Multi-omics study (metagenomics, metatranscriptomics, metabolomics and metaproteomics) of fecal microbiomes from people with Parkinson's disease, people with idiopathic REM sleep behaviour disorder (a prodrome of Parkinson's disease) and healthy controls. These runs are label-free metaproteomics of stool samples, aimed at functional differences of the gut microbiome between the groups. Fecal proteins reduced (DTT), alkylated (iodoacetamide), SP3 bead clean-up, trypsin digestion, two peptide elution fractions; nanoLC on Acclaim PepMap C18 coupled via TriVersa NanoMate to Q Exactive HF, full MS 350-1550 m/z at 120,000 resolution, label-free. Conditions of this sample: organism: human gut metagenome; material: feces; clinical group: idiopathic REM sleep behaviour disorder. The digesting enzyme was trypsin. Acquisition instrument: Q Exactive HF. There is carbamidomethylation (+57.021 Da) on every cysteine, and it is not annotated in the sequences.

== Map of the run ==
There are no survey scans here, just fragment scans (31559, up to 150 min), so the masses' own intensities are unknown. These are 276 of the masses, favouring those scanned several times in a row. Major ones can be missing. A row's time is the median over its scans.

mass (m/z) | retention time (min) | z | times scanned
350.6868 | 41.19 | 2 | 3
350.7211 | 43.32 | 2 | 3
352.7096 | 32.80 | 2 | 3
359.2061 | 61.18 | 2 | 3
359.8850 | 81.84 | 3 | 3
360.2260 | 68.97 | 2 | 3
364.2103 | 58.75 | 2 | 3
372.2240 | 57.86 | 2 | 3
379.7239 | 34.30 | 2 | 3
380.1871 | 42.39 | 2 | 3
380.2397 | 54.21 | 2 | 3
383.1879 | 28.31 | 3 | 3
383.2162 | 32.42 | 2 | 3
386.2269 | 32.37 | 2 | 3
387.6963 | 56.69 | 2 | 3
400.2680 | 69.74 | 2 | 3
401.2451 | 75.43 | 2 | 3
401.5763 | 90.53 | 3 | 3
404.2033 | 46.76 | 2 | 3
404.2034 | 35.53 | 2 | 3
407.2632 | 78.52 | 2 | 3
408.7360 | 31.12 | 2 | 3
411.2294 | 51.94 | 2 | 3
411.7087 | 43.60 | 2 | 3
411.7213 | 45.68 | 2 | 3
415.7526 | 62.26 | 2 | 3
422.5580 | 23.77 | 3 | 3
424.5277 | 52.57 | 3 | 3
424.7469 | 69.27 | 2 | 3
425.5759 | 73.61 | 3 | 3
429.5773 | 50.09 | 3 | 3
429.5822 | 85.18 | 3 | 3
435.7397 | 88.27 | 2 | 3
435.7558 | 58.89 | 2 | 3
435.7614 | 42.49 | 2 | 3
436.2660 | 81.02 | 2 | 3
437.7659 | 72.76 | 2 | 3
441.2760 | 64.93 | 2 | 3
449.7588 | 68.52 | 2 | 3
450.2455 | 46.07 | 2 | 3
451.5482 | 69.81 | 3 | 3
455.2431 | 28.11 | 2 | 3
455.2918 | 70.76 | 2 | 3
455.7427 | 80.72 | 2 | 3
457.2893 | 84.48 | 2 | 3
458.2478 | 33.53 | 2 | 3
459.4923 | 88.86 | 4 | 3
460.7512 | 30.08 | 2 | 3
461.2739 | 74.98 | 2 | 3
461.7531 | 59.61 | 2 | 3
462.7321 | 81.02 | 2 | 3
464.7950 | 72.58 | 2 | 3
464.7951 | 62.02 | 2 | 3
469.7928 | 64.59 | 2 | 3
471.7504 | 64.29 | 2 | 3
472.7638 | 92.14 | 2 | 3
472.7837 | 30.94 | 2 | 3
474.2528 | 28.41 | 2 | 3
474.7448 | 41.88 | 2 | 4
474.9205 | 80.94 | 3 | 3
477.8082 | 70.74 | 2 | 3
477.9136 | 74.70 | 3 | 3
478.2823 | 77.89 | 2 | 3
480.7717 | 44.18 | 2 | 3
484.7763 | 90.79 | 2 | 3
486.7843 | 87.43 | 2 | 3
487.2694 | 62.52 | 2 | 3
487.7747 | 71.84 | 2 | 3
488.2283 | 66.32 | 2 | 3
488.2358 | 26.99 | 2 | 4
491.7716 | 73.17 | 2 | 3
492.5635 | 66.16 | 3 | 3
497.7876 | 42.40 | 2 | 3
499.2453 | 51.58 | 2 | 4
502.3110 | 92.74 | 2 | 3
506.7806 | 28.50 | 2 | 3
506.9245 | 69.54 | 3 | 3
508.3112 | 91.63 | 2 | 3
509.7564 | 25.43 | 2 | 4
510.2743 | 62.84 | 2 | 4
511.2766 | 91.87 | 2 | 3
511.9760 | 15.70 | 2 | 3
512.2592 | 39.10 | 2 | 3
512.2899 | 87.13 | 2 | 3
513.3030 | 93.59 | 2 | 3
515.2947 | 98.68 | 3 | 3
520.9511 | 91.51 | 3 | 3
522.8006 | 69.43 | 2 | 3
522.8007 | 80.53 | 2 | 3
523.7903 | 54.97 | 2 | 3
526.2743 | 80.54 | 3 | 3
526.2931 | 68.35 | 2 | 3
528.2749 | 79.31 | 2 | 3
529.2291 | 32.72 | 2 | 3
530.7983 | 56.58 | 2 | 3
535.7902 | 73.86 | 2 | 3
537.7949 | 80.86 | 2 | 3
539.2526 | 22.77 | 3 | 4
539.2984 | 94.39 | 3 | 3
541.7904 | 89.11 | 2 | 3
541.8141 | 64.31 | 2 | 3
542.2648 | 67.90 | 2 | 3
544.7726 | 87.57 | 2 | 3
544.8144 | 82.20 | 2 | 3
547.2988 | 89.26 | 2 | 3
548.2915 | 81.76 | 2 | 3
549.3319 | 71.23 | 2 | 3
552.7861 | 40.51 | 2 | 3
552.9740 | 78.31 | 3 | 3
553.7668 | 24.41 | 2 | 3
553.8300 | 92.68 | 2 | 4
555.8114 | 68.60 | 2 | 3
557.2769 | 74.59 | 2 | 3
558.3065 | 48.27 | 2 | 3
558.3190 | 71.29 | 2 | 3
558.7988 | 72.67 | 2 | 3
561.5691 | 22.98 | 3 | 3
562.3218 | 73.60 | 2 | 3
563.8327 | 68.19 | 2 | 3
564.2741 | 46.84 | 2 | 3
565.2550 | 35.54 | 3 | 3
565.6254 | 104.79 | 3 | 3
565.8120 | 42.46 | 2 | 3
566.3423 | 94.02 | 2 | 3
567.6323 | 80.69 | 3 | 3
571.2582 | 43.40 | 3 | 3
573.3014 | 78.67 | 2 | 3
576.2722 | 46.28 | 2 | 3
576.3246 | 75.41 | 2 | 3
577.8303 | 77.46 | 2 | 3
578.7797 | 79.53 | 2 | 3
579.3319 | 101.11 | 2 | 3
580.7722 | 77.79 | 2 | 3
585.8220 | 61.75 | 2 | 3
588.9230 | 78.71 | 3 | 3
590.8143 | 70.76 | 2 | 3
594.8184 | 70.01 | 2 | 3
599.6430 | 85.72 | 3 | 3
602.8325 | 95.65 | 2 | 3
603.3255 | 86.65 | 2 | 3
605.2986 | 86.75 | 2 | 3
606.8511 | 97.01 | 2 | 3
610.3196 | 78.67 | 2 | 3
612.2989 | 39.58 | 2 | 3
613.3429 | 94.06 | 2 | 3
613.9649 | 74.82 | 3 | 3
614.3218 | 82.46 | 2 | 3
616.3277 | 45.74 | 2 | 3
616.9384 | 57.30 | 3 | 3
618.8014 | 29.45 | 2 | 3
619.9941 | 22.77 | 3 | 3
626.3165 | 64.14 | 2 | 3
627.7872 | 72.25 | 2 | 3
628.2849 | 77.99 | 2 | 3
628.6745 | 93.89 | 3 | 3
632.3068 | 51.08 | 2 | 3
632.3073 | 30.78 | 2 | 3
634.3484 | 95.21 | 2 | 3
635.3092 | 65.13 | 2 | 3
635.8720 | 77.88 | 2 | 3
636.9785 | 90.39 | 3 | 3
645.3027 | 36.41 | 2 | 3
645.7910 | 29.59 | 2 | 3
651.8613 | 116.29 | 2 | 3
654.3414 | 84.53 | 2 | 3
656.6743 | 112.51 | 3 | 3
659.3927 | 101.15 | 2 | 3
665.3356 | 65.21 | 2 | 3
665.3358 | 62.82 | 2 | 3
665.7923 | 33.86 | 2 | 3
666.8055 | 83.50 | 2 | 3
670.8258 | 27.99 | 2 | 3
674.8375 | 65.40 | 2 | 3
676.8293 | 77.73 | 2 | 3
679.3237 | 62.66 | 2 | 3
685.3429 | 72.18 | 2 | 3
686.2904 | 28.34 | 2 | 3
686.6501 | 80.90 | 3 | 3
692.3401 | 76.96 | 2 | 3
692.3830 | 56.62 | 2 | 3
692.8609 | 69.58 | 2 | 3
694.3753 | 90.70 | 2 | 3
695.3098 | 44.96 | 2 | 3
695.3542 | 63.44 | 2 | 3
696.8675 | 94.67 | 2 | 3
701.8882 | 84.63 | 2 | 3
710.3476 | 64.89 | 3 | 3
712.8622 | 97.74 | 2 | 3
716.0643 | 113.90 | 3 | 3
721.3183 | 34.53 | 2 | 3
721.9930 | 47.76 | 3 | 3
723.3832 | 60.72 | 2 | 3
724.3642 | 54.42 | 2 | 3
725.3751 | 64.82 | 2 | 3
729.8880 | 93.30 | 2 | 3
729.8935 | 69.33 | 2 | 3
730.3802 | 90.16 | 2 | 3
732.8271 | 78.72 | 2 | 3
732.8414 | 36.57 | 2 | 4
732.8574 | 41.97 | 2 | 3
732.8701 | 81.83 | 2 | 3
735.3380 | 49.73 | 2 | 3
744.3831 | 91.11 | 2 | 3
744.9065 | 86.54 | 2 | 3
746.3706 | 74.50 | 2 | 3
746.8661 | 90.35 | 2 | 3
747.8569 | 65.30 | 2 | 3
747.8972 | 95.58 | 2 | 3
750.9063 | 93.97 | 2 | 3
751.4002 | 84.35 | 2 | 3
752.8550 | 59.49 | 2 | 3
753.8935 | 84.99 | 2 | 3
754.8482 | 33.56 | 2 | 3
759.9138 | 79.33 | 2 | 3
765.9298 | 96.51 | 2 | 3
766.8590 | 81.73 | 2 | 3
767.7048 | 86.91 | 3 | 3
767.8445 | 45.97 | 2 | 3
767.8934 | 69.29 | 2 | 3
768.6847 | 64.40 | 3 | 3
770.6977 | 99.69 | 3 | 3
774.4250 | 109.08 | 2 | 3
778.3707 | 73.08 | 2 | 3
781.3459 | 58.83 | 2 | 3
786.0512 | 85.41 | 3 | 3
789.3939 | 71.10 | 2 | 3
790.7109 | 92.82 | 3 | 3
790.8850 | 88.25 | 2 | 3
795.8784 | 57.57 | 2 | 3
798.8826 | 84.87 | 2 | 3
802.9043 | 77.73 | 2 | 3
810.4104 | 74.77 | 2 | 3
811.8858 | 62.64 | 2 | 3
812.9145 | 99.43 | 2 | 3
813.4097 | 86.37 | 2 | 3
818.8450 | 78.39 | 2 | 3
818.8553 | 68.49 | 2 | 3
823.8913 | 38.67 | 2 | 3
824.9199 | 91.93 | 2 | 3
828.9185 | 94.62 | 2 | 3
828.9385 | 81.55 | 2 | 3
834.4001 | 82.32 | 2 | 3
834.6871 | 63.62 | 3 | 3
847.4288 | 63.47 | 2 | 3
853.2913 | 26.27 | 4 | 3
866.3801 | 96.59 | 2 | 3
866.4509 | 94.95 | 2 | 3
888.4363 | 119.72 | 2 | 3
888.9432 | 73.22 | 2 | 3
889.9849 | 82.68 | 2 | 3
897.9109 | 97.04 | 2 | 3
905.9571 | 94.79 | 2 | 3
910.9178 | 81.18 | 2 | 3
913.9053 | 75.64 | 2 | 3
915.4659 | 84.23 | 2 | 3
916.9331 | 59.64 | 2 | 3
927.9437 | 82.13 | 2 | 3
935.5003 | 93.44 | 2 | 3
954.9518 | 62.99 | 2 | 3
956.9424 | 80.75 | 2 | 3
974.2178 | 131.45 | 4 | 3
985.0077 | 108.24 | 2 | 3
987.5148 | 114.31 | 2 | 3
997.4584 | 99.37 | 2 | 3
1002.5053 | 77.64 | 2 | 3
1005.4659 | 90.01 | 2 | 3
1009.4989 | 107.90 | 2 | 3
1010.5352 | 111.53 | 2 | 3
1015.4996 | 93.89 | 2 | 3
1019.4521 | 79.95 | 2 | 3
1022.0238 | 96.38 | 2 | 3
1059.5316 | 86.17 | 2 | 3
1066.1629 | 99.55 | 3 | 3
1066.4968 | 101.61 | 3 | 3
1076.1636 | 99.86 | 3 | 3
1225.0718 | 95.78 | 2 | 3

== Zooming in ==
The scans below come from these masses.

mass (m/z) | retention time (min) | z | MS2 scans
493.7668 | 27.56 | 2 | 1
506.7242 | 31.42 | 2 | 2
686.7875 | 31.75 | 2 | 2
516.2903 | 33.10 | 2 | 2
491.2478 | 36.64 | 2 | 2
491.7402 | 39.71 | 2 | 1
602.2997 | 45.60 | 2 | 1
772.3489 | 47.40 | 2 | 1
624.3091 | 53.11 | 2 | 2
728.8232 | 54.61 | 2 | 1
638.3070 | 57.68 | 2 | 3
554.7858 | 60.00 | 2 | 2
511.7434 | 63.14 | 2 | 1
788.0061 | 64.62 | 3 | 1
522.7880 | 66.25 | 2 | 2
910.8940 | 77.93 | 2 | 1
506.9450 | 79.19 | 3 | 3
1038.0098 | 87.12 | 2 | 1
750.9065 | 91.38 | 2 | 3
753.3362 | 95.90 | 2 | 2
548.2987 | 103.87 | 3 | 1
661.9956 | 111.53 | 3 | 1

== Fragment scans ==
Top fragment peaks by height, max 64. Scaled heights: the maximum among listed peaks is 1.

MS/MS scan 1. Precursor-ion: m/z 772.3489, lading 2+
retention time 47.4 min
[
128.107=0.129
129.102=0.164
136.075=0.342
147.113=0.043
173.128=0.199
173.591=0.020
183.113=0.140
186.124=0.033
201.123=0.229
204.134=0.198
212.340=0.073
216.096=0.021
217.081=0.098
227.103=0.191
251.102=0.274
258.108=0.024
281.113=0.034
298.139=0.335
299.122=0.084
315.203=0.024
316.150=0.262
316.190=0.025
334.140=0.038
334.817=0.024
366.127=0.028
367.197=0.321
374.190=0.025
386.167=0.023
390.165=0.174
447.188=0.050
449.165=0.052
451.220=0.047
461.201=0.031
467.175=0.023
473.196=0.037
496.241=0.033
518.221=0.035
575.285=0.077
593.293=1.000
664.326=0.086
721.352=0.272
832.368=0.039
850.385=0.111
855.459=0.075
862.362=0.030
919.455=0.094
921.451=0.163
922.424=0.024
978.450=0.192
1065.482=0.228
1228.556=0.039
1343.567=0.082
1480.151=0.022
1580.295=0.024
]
Assignment: no confident match

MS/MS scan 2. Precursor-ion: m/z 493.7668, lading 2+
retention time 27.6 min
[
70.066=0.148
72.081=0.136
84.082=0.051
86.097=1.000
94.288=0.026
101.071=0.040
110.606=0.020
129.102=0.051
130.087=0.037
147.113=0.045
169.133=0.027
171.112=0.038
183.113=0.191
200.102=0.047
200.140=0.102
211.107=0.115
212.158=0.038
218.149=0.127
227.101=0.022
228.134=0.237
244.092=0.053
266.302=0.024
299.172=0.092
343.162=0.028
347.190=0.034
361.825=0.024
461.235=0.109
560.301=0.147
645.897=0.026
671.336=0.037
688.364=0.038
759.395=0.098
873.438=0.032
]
Assignment: LNAQVNEAK, confident
Assignments:
72.081  imm. V
84.082  imm. K-NH3
86.097  imm. L/I
101.071  imm. Q
129.102  y1-H2O+
130.087  y1-NH3+
147.113  y1+
200.102  int(AQ)
200.140  a2+
211.107  b2-NH3+
218.149  y2+
228.134  b2+
244.092  int(NE)
299.172  b3+
343.162  int(VNE)
347.190  y3+
461.235  y4+
560.301  y5+
671.336  y6-NH3+
688.364  y6+
759.395  y7+
873.438  y8+

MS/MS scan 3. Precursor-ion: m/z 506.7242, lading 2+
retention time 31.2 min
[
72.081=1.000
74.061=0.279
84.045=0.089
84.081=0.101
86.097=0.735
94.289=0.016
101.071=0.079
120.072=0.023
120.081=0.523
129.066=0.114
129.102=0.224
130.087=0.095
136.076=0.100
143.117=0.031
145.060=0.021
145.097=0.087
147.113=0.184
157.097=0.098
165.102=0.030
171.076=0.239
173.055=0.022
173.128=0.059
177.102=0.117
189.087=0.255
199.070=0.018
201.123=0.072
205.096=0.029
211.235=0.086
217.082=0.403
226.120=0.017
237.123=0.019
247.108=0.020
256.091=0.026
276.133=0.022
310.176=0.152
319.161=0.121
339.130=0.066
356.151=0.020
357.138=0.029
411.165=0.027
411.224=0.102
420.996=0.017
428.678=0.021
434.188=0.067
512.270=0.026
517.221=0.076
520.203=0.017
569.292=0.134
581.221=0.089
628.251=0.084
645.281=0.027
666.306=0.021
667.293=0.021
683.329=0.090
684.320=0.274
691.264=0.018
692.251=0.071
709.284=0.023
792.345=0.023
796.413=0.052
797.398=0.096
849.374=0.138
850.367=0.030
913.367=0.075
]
Assignment: VGFQM[Oxidation]DGDK, confident
Assignments:
72.081  imm. V
84.045  imm. Q-NH3
84.081  imm. K-NH3
101.071  imm. Q
120.081  imm. F
129.102  a2+
130.087  y1-NH3+
147.113  y1+
157.097  b2+
319.161  y3+
428.678  y7++
434.188  y4+
517.221  y5-CH4SO+
581.221  y5+
645.281  y6-CH4SO+
691.264  y6-H2O+
692.251  y6-NH3+
709.284  y6+
792.345  y7-CH4SO+
849.374  y8-CH4SO+
913.367  y8+

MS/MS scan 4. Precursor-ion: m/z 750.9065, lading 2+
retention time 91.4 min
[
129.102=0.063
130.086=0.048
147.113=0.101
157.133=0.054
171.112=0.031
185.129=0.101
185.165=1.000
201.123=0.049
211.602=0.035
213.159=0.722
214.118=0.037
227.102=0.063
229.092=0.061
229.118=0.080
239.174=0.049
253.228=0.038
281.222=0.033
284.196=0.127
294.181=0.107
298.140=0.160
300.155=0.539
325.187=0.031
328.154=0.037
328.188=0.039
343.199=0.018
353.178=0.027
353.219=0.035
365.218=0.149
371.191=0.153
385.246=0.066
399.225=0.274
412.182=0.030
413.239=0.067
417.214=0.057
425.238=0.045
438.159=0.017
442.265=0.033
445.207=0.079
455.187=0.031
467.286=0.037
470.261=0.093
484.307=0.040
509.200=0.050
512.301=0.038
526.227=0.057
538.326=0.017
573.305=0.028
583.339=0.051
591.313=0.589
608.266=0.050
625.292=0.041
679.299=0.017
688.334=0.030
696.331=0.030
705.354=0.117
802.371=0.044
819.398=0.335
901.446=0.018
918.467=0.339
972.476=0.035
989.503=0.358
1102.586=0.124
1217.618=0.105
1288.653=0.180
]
Assignment: VLADLAVNNPEAFK, confident
Assignments:
129.102  y1-H2O+
130.086  y1-NH3+
147.113  y1+
157.133  int(LA-CO)
171.112  int(AV)
185.129  int(LA)
185.165  a2+
201.123  int(DL-CO)
213.159  b2+
214.118  int(VN)
227.102  int(PE)
229.092  int(NN)
229.118  int(DL)
284.196  b3+
294.181  y2+
298.140  int(PEA)
300.155  int(LAD)
365.218  y3+
371.191  int(ADLA)
399.225  b4+
412.182  int(NPEA)
413.239  int(LADL)
445.207  int(PEAF)
455.187  int(NNPE)
573.305  y5-H2O+
583.339  b6+
591.313  y5+
688.334  y6-NH3+
705.354  y6+
802.371  y7-NH3+
819.398  y7+
901.446  y8-NH3+
918.467  y8+
972.476  y9-NH3+
989.503  y9+
1102.586  y10+
1217.618  y11+
1288.653  y12+

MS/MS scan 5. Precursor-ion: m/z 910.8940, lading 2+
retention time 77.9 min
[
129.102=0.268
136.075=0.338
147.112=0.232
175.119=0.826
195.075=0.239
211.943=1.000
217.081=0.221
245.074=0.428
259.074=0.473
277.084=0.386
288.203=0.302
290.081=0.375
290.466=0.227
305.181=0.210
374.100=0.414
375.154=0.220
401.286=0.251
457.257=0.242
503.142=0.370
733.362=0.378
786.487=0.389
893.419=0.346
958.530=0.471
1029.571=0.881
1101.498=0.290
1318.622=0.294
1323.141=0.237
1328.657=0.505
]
Assignment: no confident match

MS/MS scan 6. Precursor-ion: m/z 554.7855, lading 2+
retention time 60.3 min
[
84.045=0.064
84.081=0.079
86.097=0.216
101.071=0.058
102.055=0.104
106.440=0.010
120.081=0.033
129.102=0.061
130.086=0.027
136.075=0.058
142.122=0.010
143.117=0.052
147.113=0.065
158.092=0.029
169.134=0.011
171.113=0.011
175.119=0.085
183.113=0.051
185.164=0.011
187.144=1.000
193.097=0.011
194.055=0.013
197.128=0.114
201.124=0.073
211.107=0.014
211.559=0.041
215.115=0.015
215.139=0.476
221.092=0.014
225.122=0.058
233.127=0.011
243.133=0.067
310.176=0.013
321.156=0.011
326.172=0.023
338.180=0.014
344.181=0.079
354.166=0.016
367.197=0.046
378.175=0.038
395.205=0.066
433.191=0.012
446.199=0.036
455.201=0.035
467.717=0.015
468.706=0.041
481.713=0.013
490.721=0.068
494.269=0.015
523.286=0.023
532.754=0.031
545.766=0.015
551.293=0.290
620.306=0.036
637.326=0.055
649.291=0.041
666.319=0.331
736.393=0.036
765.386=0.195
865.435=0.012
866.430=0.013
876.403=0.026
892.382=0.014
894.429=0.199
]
Assignment: TLEVN[Deamidated]GVGYR, confident
Assignments:
84.045  imm. E-H2O
86.097  imm. L/I
102.055  imm. E
136.075  imm. Y
158.092  y1-NH3+
175.119  y1+
187.144  a2+
193.097  int(GY-CO)
197.128  b2-H2O+
215.139  b2+
221.092  int(GY)
225.122  int(LE-H2O)
243.133  int(LE)
321.156  y2-NH3+
326.172  b3-H2O+
338.180  y2+
344.181  b3+
378.175  y3-NH3+
395.205  y3+
494.269  y4+
551.293  y5+
649.291  y6-NH3+
666.319  y6+
765.386  y7+
894.429  y8+

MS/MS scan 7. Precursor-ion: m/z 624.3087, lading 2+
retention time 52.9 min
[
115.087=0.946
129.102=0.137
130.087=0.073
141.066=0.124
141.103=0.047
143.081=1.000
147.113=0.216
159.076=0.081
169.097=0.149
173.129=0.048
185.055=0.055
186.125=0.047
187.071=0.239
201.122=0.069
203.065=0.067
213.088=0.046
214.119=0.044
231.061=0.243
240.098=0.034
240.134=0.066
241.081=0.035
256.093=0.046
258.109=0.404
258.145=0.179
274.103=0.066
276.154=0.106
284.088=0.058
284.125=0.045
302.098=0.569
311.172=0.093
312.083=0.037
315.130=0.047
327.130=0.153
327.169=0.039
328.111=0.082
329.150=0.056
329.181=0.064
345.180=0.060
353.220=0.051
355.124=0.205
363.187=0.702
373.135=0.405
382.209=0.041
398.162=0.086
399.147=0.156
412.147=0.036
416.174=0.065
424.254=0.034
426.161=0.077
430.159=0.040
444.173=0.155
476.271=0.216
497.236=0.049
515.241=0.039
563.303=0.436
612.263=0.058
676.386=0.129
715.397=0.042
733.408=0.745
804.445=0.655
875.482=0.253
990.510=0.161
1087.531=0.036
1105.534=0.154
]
Assignment: AADDAAGLSISEK, confident
Assignments:
115.087  a2+
129.102  y1-H2O+
130.087  y1-NH3+
143.081  b2+
147.113  y1+
159.076  int(AD-CO)
173.129  int(LS-CO)
187.071  int(AD)
201.122  int(LS)
203.065  int(DD-CO)
231.061  int(DD)
240.098  b3-H2O+
258.109  b3+
258.145  y2-H2O+
276.154  y2+
302.098  int(ADD)
315.130  int(DAAG)
329.181  int(AGLS)
345.180  y3-H2O+
355.124  b4-H2O+
363.187  y3+
373.135  b4+
416.174  a5+
426.161  b5-H2O+
444.173  b5+
476.271  y4+
563.303  y5+
676.386  y6+
715.397  y7-H2O+
733.408  y7+
804.445  y8+
875.482  y9+
990.510  y10+
1087.531  y11-H2O+
1105.534  y11+

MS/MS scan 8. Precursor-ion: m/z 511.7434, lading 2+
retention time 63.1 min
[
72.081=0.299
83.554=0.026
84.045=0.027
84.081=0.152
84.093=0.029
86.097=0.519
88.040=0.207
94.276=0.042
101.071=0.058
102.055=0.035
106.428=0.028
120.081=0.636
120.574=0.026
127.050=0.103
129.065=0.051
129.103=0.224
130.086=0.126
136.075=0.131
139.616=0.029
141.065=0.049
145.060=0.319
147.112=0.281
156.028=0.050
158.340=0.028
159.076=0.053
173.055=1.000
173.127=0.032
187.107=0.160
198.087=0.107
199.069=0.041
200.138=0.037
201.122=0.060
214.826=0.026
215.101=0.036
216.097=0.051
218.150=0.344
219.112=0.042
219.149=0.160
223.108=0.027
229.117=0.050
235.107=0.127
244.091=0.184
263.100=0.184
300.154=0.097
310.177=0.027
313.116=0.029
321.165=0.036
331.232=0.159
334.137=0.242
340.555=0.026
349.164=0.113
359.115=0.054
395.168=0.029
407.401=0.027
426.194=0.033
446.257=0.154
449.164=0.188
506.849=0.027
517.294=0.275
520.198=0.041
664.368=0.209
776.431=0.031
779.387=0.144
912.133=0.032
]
Assignment: DGADFADIAK, confident
Assignments:
84.081  imm. K-NH3
86.097  imm. L/I
88.040  a1+
101.071  int(GA-CO)
120.081  imm. F
129.065  int(GA)
129.103  y1-H2O+
130.086  y1-NH3+
145.060  a2+
147.112  y1+
173.055  b2+
200.138  y2-H2O+
201.122  y2-NH3+
216.097  a3+
218.150  y2+
219.112  int(FA)
229.117  int(DI)
235.107  int(DF-CO)
244.091  b3+
263.100  int(DF)
300.154  int(ADI)
331.232  y3+
334.137  int(ADF)
359.115  b4+
446.257  y4+
449.164  int(DFAD)
517.294  y5+
664.368  y6+
779.387  y7+

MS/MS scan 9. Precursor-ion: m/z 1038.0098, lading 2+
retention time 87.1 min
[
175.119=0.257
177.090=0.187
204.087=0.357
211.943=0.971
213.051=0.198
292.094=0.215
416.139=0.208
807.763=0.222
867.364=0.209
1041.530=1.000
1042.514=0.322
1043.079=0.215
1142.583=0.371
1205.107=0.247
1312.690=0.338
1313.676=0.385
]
Assignment: AIM[Oxidation]DSDLGITPENNGEIIR with an M+1 precursor, possible
Assignments:
175.119  y1+
1041.530  y9+
1142.583  y10+
1312.690  y12+

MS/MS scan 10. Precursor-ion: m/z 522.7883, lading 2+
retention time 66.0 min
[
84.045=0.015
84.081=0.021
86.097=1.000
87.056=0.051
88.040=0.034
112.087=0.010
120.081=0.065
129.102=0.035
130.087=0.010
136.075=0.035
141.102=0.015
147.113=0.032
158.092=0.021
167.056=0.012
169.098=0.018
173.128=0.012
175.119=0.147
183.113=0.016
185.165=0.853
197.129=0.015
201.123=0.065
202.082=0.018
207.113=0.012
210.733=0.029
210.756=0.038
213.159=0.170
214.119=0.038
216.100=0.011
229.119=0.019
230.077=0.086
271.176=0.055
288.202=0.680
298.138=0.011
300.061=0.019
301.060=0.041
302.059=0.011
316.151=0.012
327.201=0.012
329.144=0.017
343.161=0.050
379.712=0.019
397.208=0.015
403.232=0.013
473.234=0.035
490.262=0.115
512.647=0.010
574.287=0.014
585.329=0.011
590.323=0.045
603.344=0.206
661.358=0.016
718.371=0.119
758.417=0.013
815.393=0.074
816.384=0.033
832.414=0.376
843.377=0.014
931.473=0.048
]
Assignment: LVNDISDLR, confident
Assignments:
86.097  imm. L/I
87.056  imm. N
88.040  imm. D
112.087  imm. R-NH3
158.092  y1-NH3+
173.128  int(IS-CO)
175.119  y1+
183.113  int(IS-H2O)
185.165  a2+
201.123  int(IS)
202.082  int(ND-CO)
213.159  b2+
214.119  int(VN)
229.119  int(DI)
230.077  int(ND)
271.176  y2-NH3+
288.202  y2+
298.138  int(DIS-H2O)
316.151  int(DIS)
327.201  b3+
329.144  int(VND)
343.161  int(NDI)
403.232  y3+
473.234  y4-NH3+
490.262  y4+
585.329  y5-H2O+
603.344  y5+
718.371  y6+
815.393  y7-NH3+
832.414  y7+

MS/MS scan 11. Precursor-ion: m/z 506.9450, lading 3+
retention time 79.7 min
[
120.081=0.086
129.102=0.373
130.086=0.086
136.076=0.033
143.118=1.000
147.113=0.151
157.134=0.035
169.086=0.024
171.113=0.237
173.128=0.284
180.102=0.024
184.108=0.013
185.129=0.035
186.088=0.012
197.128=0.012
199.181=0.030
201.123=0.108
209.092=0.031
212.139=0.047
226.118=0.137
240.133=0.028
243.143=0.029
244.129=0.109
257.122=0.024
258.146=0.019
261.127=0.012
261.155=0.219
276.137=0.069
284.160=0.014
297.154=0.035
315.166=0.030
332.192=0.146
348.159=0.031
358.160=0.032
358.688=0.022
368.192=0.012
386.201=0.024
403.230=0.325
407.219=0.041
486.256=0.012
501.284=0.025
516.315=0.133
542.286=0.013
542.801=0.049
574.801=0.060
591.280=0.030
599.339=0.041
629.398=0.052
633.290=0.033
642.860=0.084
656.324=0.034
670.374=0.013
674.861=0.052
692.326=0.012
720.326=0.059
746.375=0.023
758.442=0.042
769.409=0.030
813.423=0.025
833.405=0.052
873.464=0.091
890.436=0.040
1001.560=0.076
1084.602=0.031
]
Assignment: AVSLM[Oxidation]KDELIAANK, confident
Assignments:
129.102  y1-H2O+
130.086  y1-NH3+
143.118  a2+
147.113  y1+
157.134  int(IA-CO)
171.113  b2+
173.128  int(SL-CO)
185.129  int(IA)
186.088  int(AN)
201.123  int(SL)
240.133  b3-H2O+
243.143  y2-H2O+
244.129  y2-NH3+
257.122  int(AAN)
258.146  b3+
261.127  int(LM[Oxidation])
261.155  y2+
276.137  int(M[Oxidation]K)
315.166  y3-NH3+
332.192  y3+
348.159  int(SLM[Oxidation])
358.160  int(DEL)
386.201  y4-NH3+
403.230  y4+
486.256  int(KDEL)
501.284  y9++
516.315  y5+
542.801  y10-CH4SO++
574.801  y10++
629.398  y6+
642.860  y12-CH4SO++
674.861  y12++
758.442  y7+
873.464  y8+
890.436  b8+
1001.560  y9+
1084.602  y10-CH4SO+

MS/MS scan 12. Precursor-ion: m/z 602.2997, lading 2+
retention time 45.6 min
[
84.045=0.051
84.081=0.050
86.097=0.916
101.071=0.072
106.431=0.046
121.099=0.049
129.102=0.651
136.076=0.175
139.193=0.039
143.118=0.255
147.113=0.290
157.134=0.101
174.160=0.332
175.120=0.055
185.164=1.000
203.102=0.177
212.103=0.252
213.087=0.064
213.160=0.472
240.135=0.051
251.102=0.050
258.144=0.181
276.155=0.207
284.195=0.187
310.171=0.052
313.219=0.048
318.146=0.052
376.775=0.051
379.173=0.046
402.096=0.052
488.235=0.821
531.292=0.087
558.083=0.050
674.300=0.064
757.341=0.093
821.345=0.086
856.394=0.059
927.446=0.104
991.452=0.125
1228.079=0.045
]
Assignment: VIAVM[Oxidation]ADPDEK, confident
Assignments:
84.045  imm. E-H2O
84.081  imm. K-NH3
86.097  imm. L/I
129.102  y1-H2O+
147.113  y1+
185.164  a2+
213.087  int(DP)
213.160  b2+
258.144  y2-H2O+
276.155  y2+
284.195  b3+
318.146  int(AVM[Oxidation])
488.235  y4+
674.300  y6+
757.341  y7-CH4SO+
927.446  y9-CH4SO+

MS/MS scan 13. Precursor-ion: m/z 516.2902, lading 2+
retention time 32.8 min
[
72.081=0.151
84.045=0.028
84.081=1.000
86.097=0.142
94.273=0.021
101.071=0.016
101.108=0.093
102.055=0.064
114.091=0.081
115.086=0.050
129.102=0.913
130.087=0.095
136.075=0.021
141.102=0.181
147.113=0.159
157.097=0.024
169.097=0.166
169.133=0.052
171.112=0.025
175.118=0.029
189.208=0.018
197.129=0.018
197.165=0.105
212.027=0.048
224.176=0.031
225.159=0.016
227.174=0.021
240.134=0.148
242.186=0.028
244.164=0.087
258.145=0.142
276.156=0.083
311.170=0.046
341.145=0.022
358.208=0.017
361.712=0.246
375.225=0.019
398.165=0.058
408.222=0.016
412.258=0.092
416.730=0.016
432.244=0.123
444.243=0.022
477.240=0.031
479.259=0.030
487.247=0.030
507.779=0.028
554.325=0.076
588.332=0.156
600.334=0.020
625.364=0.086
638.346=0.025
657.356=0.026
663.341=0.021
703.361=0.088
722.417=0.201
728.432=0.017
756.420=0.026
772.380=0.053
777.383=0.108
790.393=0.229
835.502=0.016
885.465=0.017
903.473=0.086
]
Assignment: KLSN[Deamidated]GVGVEK, confident
Assignments:
72.081  imm. V
84.045  imm. E-H2O
84.081  imm. K-NH3
86.097  imm. L/I
101.108  a1+
102.055  imm. E
129.102  y1-H2O+
130.087  y1-NH3+
147.113  y1+
224.176  b2-H2O+
225.159  b2-NH3+
242.186  b2+
258.145  y2-H2O+
276.156  y2+
375.225  y3+
432.244  y4+
444.243  b4+
507.779  precursor-NH3++
588.332  y6+
600.334  b6+
657.356  b7+
703.361  y7+
728.432  a8+
756.420  b8+
772.380  y8-H2O+
790.393  y8+
885.465  b9+
903.473  y9+

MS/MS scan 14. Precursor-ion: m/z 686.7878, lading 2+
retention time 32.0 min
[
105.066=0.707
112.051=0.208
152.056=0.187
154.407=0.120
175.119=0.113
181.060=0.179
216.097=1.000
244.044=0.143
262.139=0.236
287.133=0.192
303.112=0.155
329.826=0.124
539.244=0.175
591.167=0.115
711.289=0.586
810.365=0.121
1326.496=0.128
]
Assignment: SQAEM[Oxidation]VGDNYDK, confident
Assignments:
216.097  b2+
262.139  y2+
287.133  b3+
539.244  y4+
711.289  y6+
810.365  y7+

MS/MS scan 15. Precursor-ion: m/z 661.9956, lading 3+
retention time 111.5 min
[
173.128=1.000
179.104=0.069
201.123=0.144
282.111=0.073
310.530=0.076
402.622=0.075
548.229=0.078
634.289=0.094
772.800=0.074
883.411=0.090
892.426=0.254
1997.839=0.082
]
Assignment: unidentified

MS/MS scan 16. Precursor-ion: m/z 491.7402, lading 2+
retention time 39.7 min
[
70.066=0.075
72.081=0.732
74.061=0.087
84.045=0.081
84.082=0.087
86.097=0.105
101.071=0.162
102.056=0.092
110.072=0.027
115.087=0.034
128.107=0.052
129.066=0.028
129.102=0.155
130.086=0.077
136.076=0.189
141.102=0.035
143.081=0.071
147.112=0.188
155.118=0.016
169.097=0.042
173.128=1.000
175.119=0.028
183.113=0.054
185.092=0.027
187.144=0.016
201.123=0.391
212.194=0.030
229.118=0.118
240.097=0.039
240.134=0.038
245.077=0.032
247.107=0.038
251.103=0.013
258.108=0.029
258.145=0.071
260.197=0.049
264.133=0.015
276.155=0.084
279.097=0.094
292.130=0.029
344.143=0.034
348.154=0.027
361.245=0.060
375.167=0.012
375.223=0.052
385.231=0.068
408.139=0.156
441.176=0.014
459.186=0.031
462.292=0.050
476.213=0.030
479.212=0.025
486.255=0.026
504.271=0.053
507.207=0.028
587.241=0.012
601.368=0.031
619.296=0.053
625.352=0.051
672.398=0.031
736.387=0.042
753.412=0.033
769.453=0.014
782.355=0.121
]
Assignment: TVYDEVQ[Deamidated]K, confident
Assignments:
72.081  imm. V
74.061  a1+
84.045  imm. E-H2O
84.082  imm. K-NH3
102.056  imm. E
129.102  y1-H2O+
130.086  y1-NH3+
136.076  imm. Y
147.112  y1+
173.128  a2+
183.113  b2-H2O+
201.123  b2+
229.118  int(EV)
245.077  int(DE)
251.103  int(YD-CO)
258.145  y2-H2O+
276.155  y2+
279.097  int(YD)
344.143  int(DEV)
375.223  y3+
408.139  int(YDE)
479.212  b4+
486.255  y4-H2O+
504.271  y4+
507.207  int(VYDE)
619.296  y5+
782.355  y6+

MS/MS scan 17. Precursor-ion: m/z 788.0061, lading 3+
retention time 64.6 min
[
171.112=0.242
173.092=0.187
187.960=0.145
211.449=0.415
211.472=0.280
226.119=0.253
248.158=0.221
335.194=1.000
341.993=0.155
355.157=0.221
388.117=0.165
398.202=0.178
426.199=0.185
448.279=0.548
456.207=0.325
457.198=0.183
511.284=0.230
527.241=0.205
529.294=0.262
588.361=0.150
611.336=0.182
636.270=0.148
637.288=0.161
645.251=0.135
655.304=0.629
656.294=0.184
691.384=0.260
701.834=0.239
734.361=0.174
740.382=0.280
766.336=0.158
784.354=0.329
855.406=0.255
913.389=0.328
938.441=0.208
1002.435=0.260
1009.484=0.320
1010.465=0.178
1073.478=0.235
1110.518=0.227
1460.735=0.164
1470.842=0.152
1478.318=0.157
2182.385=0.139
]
Assignment: TPQEAQEEM[Oxidation]QTAM[Oxidation]DEYLSTK, confident
Assignments:
171.112  a2+
173.092  int(TA)
226.119  int(PQ)
248.158  y2+
335.194  y3+
355.157  int(PQE)
426.199  int(PQEA)
448.279  y4+
456.207  b4+
527.241  b5+
611.336  y5+
637.288  b6-H2O+
655.304  b6+
740.382  y6+
766.336  b7-H2O+
784.354  b7+
855.406  y7+
913.389  b8+
938.441  y8-CH4SO+
1002.435  y8+
1009.484  y9-CH4SO+
1073.478  y9+

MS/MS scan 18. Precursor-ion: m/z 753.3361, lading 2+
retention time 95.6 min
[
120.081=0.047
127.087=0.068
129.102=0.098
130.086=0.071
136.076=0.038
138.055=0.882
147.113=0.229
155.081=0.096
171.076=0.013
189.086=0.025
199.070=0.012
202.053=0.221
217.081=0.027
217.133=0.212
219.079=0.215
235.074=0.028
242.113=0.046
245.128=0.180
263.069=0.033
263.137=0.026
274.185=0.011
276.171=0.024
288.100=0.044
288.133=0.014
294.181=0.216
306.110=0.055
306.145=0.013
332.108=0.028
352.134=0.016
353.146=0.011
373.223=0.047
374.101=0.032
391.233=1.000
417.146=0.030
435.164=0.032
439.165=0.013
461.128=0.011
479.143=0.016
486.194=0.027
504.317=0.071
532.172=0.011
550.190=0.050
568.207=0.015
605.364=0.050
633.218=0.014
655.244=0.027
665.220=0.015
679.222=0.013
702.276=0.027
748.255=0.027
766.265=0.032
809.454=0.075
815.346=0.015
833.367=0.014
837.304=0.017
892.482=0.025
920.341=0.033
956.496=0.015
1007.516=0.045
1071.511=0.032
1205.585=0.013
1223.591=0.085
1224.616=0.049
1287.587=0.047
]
Assignment: SM[Oxidation]AEDM[Oxidation]GFTIPFK, confident
Assignments:
120.081  imm. F
129.102  y1-H2O+
130.086  y1-NH3+
147.113  y1+
171.076  b2-CH4SO+
217.133  int(PF-CO)
219.079  int(M[Oxidation]A)
235.074  b2+
242.113  b3-CH4SO+
245.128  int(PF)
263.069  int(DM[Oxidation])
276.171  y2-H2O+
288.100  b3-H2O+
288.133  int(GFT-H2O)
294.181  y2+
306.110  b3+
306.145  int(GFT)
352.134  int(M[Oxidation]GF)
373.223  y3-H2O+
391.233  y3+
417.146  b4-H2O+
504.317  y4+
532.172  b5-H2O+
605.364  y5+
633.218  b6-CH4SO+
809.454  y7+
837.304  b8-CH4SO+
956.496  y8+
1007.516  y9-CH4SO+
1071.511  y9+

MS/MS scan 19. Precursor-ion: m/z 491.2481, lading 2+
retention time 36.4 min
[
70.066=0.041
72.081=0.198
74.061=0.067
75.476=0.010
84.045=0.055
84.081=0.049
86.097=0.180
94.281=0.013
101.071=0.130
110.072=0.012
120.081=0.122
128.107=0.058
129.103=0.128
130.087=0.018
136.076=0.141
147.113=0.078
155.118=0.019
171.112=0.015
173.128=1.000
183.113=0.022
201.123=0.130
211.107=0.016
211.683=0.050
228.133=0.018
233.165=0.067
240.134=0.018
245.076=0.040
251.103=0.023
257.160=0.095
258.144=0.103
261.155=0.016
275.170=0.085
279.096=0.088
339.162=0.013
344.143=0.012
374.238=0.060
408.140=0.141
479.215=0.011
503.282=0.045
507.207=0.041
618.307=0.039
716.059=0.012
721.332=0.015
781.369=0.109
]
Relative to scan 16, this peptide measures about 0.98 Da lighter. Shared peaks include scan 16's b2+, b4+ and y1+. Moved by the same mass: that scan's y2+ to 275.170, y3+ to 374.238, y4+ to 503.282, y5+ to 618.307, y6+ to 781.369.
Assignment: TVYDEVQK, confident
Assignments:
72.081  imm. V
74.061  a1+
84.045  imm. E-H2O
84.081  imm. K-NH3
101.071  imm. Q
129.103  y1-H2O+
130.087  y1-NH3+
136.076  imm. Y
147.113  y1+
173.128  a2+
183.113  b2-H2O+
201.123  b2+
228.133  int(VQ)
245.076  int(DE)
251.103  int(YD-CO)
257.160  y2-H2O+
258.144  y2-NH3+
275.170  y2+
279.096  int(YD)
344.143  int(DEV)
374.238  y3+
408.140  int(YDE)
479.215  b4+
503.282  y4+
507.207  int(VYDE)
618.307  y5+
781.369  y6+

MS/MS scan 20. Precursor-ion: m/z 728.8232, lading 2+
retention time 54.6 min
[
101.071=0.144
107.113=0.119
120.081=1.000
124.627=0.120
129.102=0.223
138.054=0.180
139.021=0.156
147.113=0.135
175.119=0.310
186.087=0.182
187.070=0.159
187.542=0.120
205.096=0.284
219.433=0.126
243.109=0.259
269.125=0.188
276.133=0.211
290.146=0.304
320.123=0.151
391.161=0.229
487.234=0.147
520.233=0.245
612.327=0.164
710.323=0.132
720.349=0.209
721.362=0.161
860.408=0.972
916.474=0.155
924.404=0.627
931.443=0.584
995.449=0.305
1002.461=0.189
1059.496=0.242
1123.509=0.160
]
Assignment: ADFGAAGM[Oxidation]TVTEDR, confident
Assignments:
120.081  imm. F
175.119  y1+
187.070  b2+
276.133  int(FGA)
290.146  y2+
320.123  int(DFG)
391.161  b4+
520.233  y4+
720.349  y6+
860.408  y8-CH4SO+
924.404  y8+
931.443  y9-CH4SO+
995.449  y9+
1123.509  y11+

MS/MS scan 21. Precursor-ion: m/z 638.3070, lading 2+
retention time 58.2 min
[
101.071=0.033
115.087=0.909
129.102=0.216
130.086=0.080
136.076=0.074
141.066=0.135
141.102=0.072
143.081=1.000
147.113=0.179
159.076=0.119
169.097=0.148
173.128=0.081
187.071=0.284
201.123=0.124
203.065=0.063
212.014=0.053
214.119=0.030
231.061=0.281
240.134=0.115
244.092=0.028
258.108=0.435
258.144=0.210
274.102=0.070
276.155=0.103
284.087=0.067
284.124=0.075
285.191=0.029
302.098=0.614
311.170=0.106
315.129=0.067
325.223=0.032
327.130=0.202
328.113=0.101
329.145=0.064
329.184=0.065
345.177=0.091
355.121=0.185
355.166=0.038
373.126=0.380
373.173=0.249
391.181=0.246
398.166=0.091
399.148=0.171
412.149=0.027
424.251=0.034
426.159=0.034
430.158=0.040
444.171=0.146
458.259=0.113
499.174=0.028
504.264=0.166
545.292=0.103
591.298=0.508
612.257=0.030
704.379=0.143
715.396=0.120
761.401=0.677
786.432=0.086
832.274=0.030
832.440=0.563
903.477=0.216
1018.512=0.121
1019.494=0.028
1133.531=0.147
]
Relative to scan 7, this peptide measures about 28.00 Da heavier. Shared peaks include scan 7's b2+, b3+, b5+, y1+ and y2+. Shifted by that mass: that scan's y3+ to 391.181, y4+ to 504.264, y5+ to 591.298, y6+ to 704.379, y7+ to 761.401.
Assignment: AADDAAGLSIS[Formyl]EK, probable
Assignments:
115.087  a2+
129.102  y1-H2O+
130.086  y1-NH3+
143.081  b2+
147.113  y1+
159.076  int(AD-CO)
173.128  int(LS-CO)
187.071  int(AD)
201.123  int(LS)
203.065  int(DD-CO)
231.061  int(DD)
258.108  b3+
258.144  y2-H2O+
276.155  y2+
302.098  int(ADD)
315.129  int(DAAG)
329.184  int(AGLS)
355.121  b4-H2O+
373.173  y3-H2O+
391.181  y3+
426.159  b5-H2O+
444.171  b5+
504.264  y4+
591.298  y5+
704.379  y6+
761.401  y7+
832.440  y8+
903.477  y9+
1018.512  y10+
1133.531  y11+

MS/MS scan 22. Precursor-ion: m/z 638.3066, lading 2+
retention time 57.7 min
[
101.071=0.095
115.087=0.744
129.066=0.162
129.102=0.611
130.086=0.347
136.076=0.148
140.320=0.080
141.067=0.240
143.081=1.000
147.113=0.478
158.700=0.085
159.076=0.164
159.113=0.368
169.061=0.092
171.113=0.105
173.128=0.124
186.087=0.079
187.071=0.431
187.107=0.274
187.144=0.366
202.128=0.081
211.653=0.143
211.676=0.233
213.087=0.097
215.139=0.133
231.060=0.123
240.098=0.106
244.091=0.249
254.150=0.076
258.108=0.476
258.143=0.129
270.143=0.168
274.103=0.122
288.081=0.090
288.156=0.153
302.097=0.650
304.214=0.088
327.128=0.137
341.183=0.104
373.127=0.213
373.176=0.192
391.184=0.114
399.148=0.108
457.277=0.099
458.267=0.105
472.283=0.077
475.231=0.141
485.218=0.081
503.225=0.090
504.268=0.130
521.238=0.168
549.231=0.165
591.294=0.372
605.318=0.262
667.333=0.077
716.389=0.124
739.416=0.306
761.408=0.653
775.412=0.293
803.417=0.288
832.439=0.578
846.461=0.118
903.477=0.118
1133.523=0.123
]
The same precursor as scan 21. Shared peaks include scan 21's y1+, y3+, y4+, y5+, y7+, y8+, y9+ and y11+.
Assignment: AADDAAGLSIS[Formyl]EK, probable
Assignments:
115.087  a2+
129.102  y1-H2O+
130.086  y1-NH3+
143.081  b2+
147.113  y1+
240.098  b3-H2O+
258.108  b3+
258.143  y2-H2O+
302.097  int(ADD)
373.176  y3-H2O+
391.184  y3+
504.268  y4+
591.294  y5+
761.408  y7+
832.439  y8+
903.477  y9+
1133.523  y11+

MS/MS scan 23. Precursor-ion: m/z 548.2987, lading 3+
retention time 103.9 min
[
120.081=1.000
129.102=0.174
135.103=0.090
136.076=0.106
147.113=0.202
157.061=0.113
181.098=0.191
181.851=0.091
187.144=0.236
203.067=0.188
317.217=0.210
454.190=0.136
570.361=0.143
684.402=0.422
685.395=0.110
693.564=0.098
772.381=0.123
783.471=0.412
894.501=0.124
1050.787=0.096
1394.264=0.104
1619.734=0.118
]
Assignment: SDAPTLFQVNGPVGLK, probable
Assignments:
120.081  imm. F
129.102  y1-H2O+
147.113  y1+
203.067  b2+
317.217  y3+
454.190  b5-H2O+
570.361  y6+
684.402  y7+
685.395  y13++
783.471  y8+
894.501  y9-NH3+

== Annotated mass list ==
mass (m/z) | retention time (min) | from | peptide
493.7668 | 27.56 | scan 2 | LNAQVNEAK
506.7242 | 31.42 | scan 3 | VGFQM[Oxidation]DGDK
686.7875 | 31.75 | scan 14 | SQAEM[Oxidation]VGDNYDK
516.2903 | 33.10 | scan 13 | KLSN[Deamidated]GVGVEK
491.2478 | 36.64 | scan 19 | TVYDEVQK
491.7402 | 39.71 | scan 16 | TVYDEVQ[Deamidated]K
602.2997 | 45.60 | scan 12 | VIAVM[Oxidation]ADPDEK
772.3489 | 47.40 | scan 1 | not assigned
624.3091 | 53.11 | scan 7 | AADDAAGLSISEK
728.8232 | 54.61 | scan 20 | ADFGAAGM[Oxidation]TVTEDR
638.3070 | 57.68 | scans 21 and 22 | AADDAAGLSIS[Formyl]EK
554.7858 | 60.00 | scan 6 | TLEVN[Deamidated]GVGYR
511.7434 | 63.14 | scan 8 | DGADFADIAK
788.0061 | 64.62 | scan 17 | TPQEAQEEM[Oxidation]QTAM[Oxidation]DEYLSTK
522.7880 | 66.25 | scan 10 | LVNDISDLR
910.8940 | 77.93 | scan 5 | not assigned
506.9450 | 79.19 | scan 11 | AVSLM[Oxidation]KDELIAANK
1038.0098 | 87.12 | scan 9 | AIM[Oxidation]DSDLGITPENNGEIIR with an M+1 precursor (uncertain)
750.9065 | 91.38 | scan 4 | VLADLAVNNPEAFK
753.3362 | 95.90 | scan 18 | SM[Oxidation]AEDM[Oxidation]GFTIPFK
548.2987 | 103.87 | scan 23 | SDAPTLFQVNGPVGLK
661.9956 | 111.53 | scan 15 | not assigned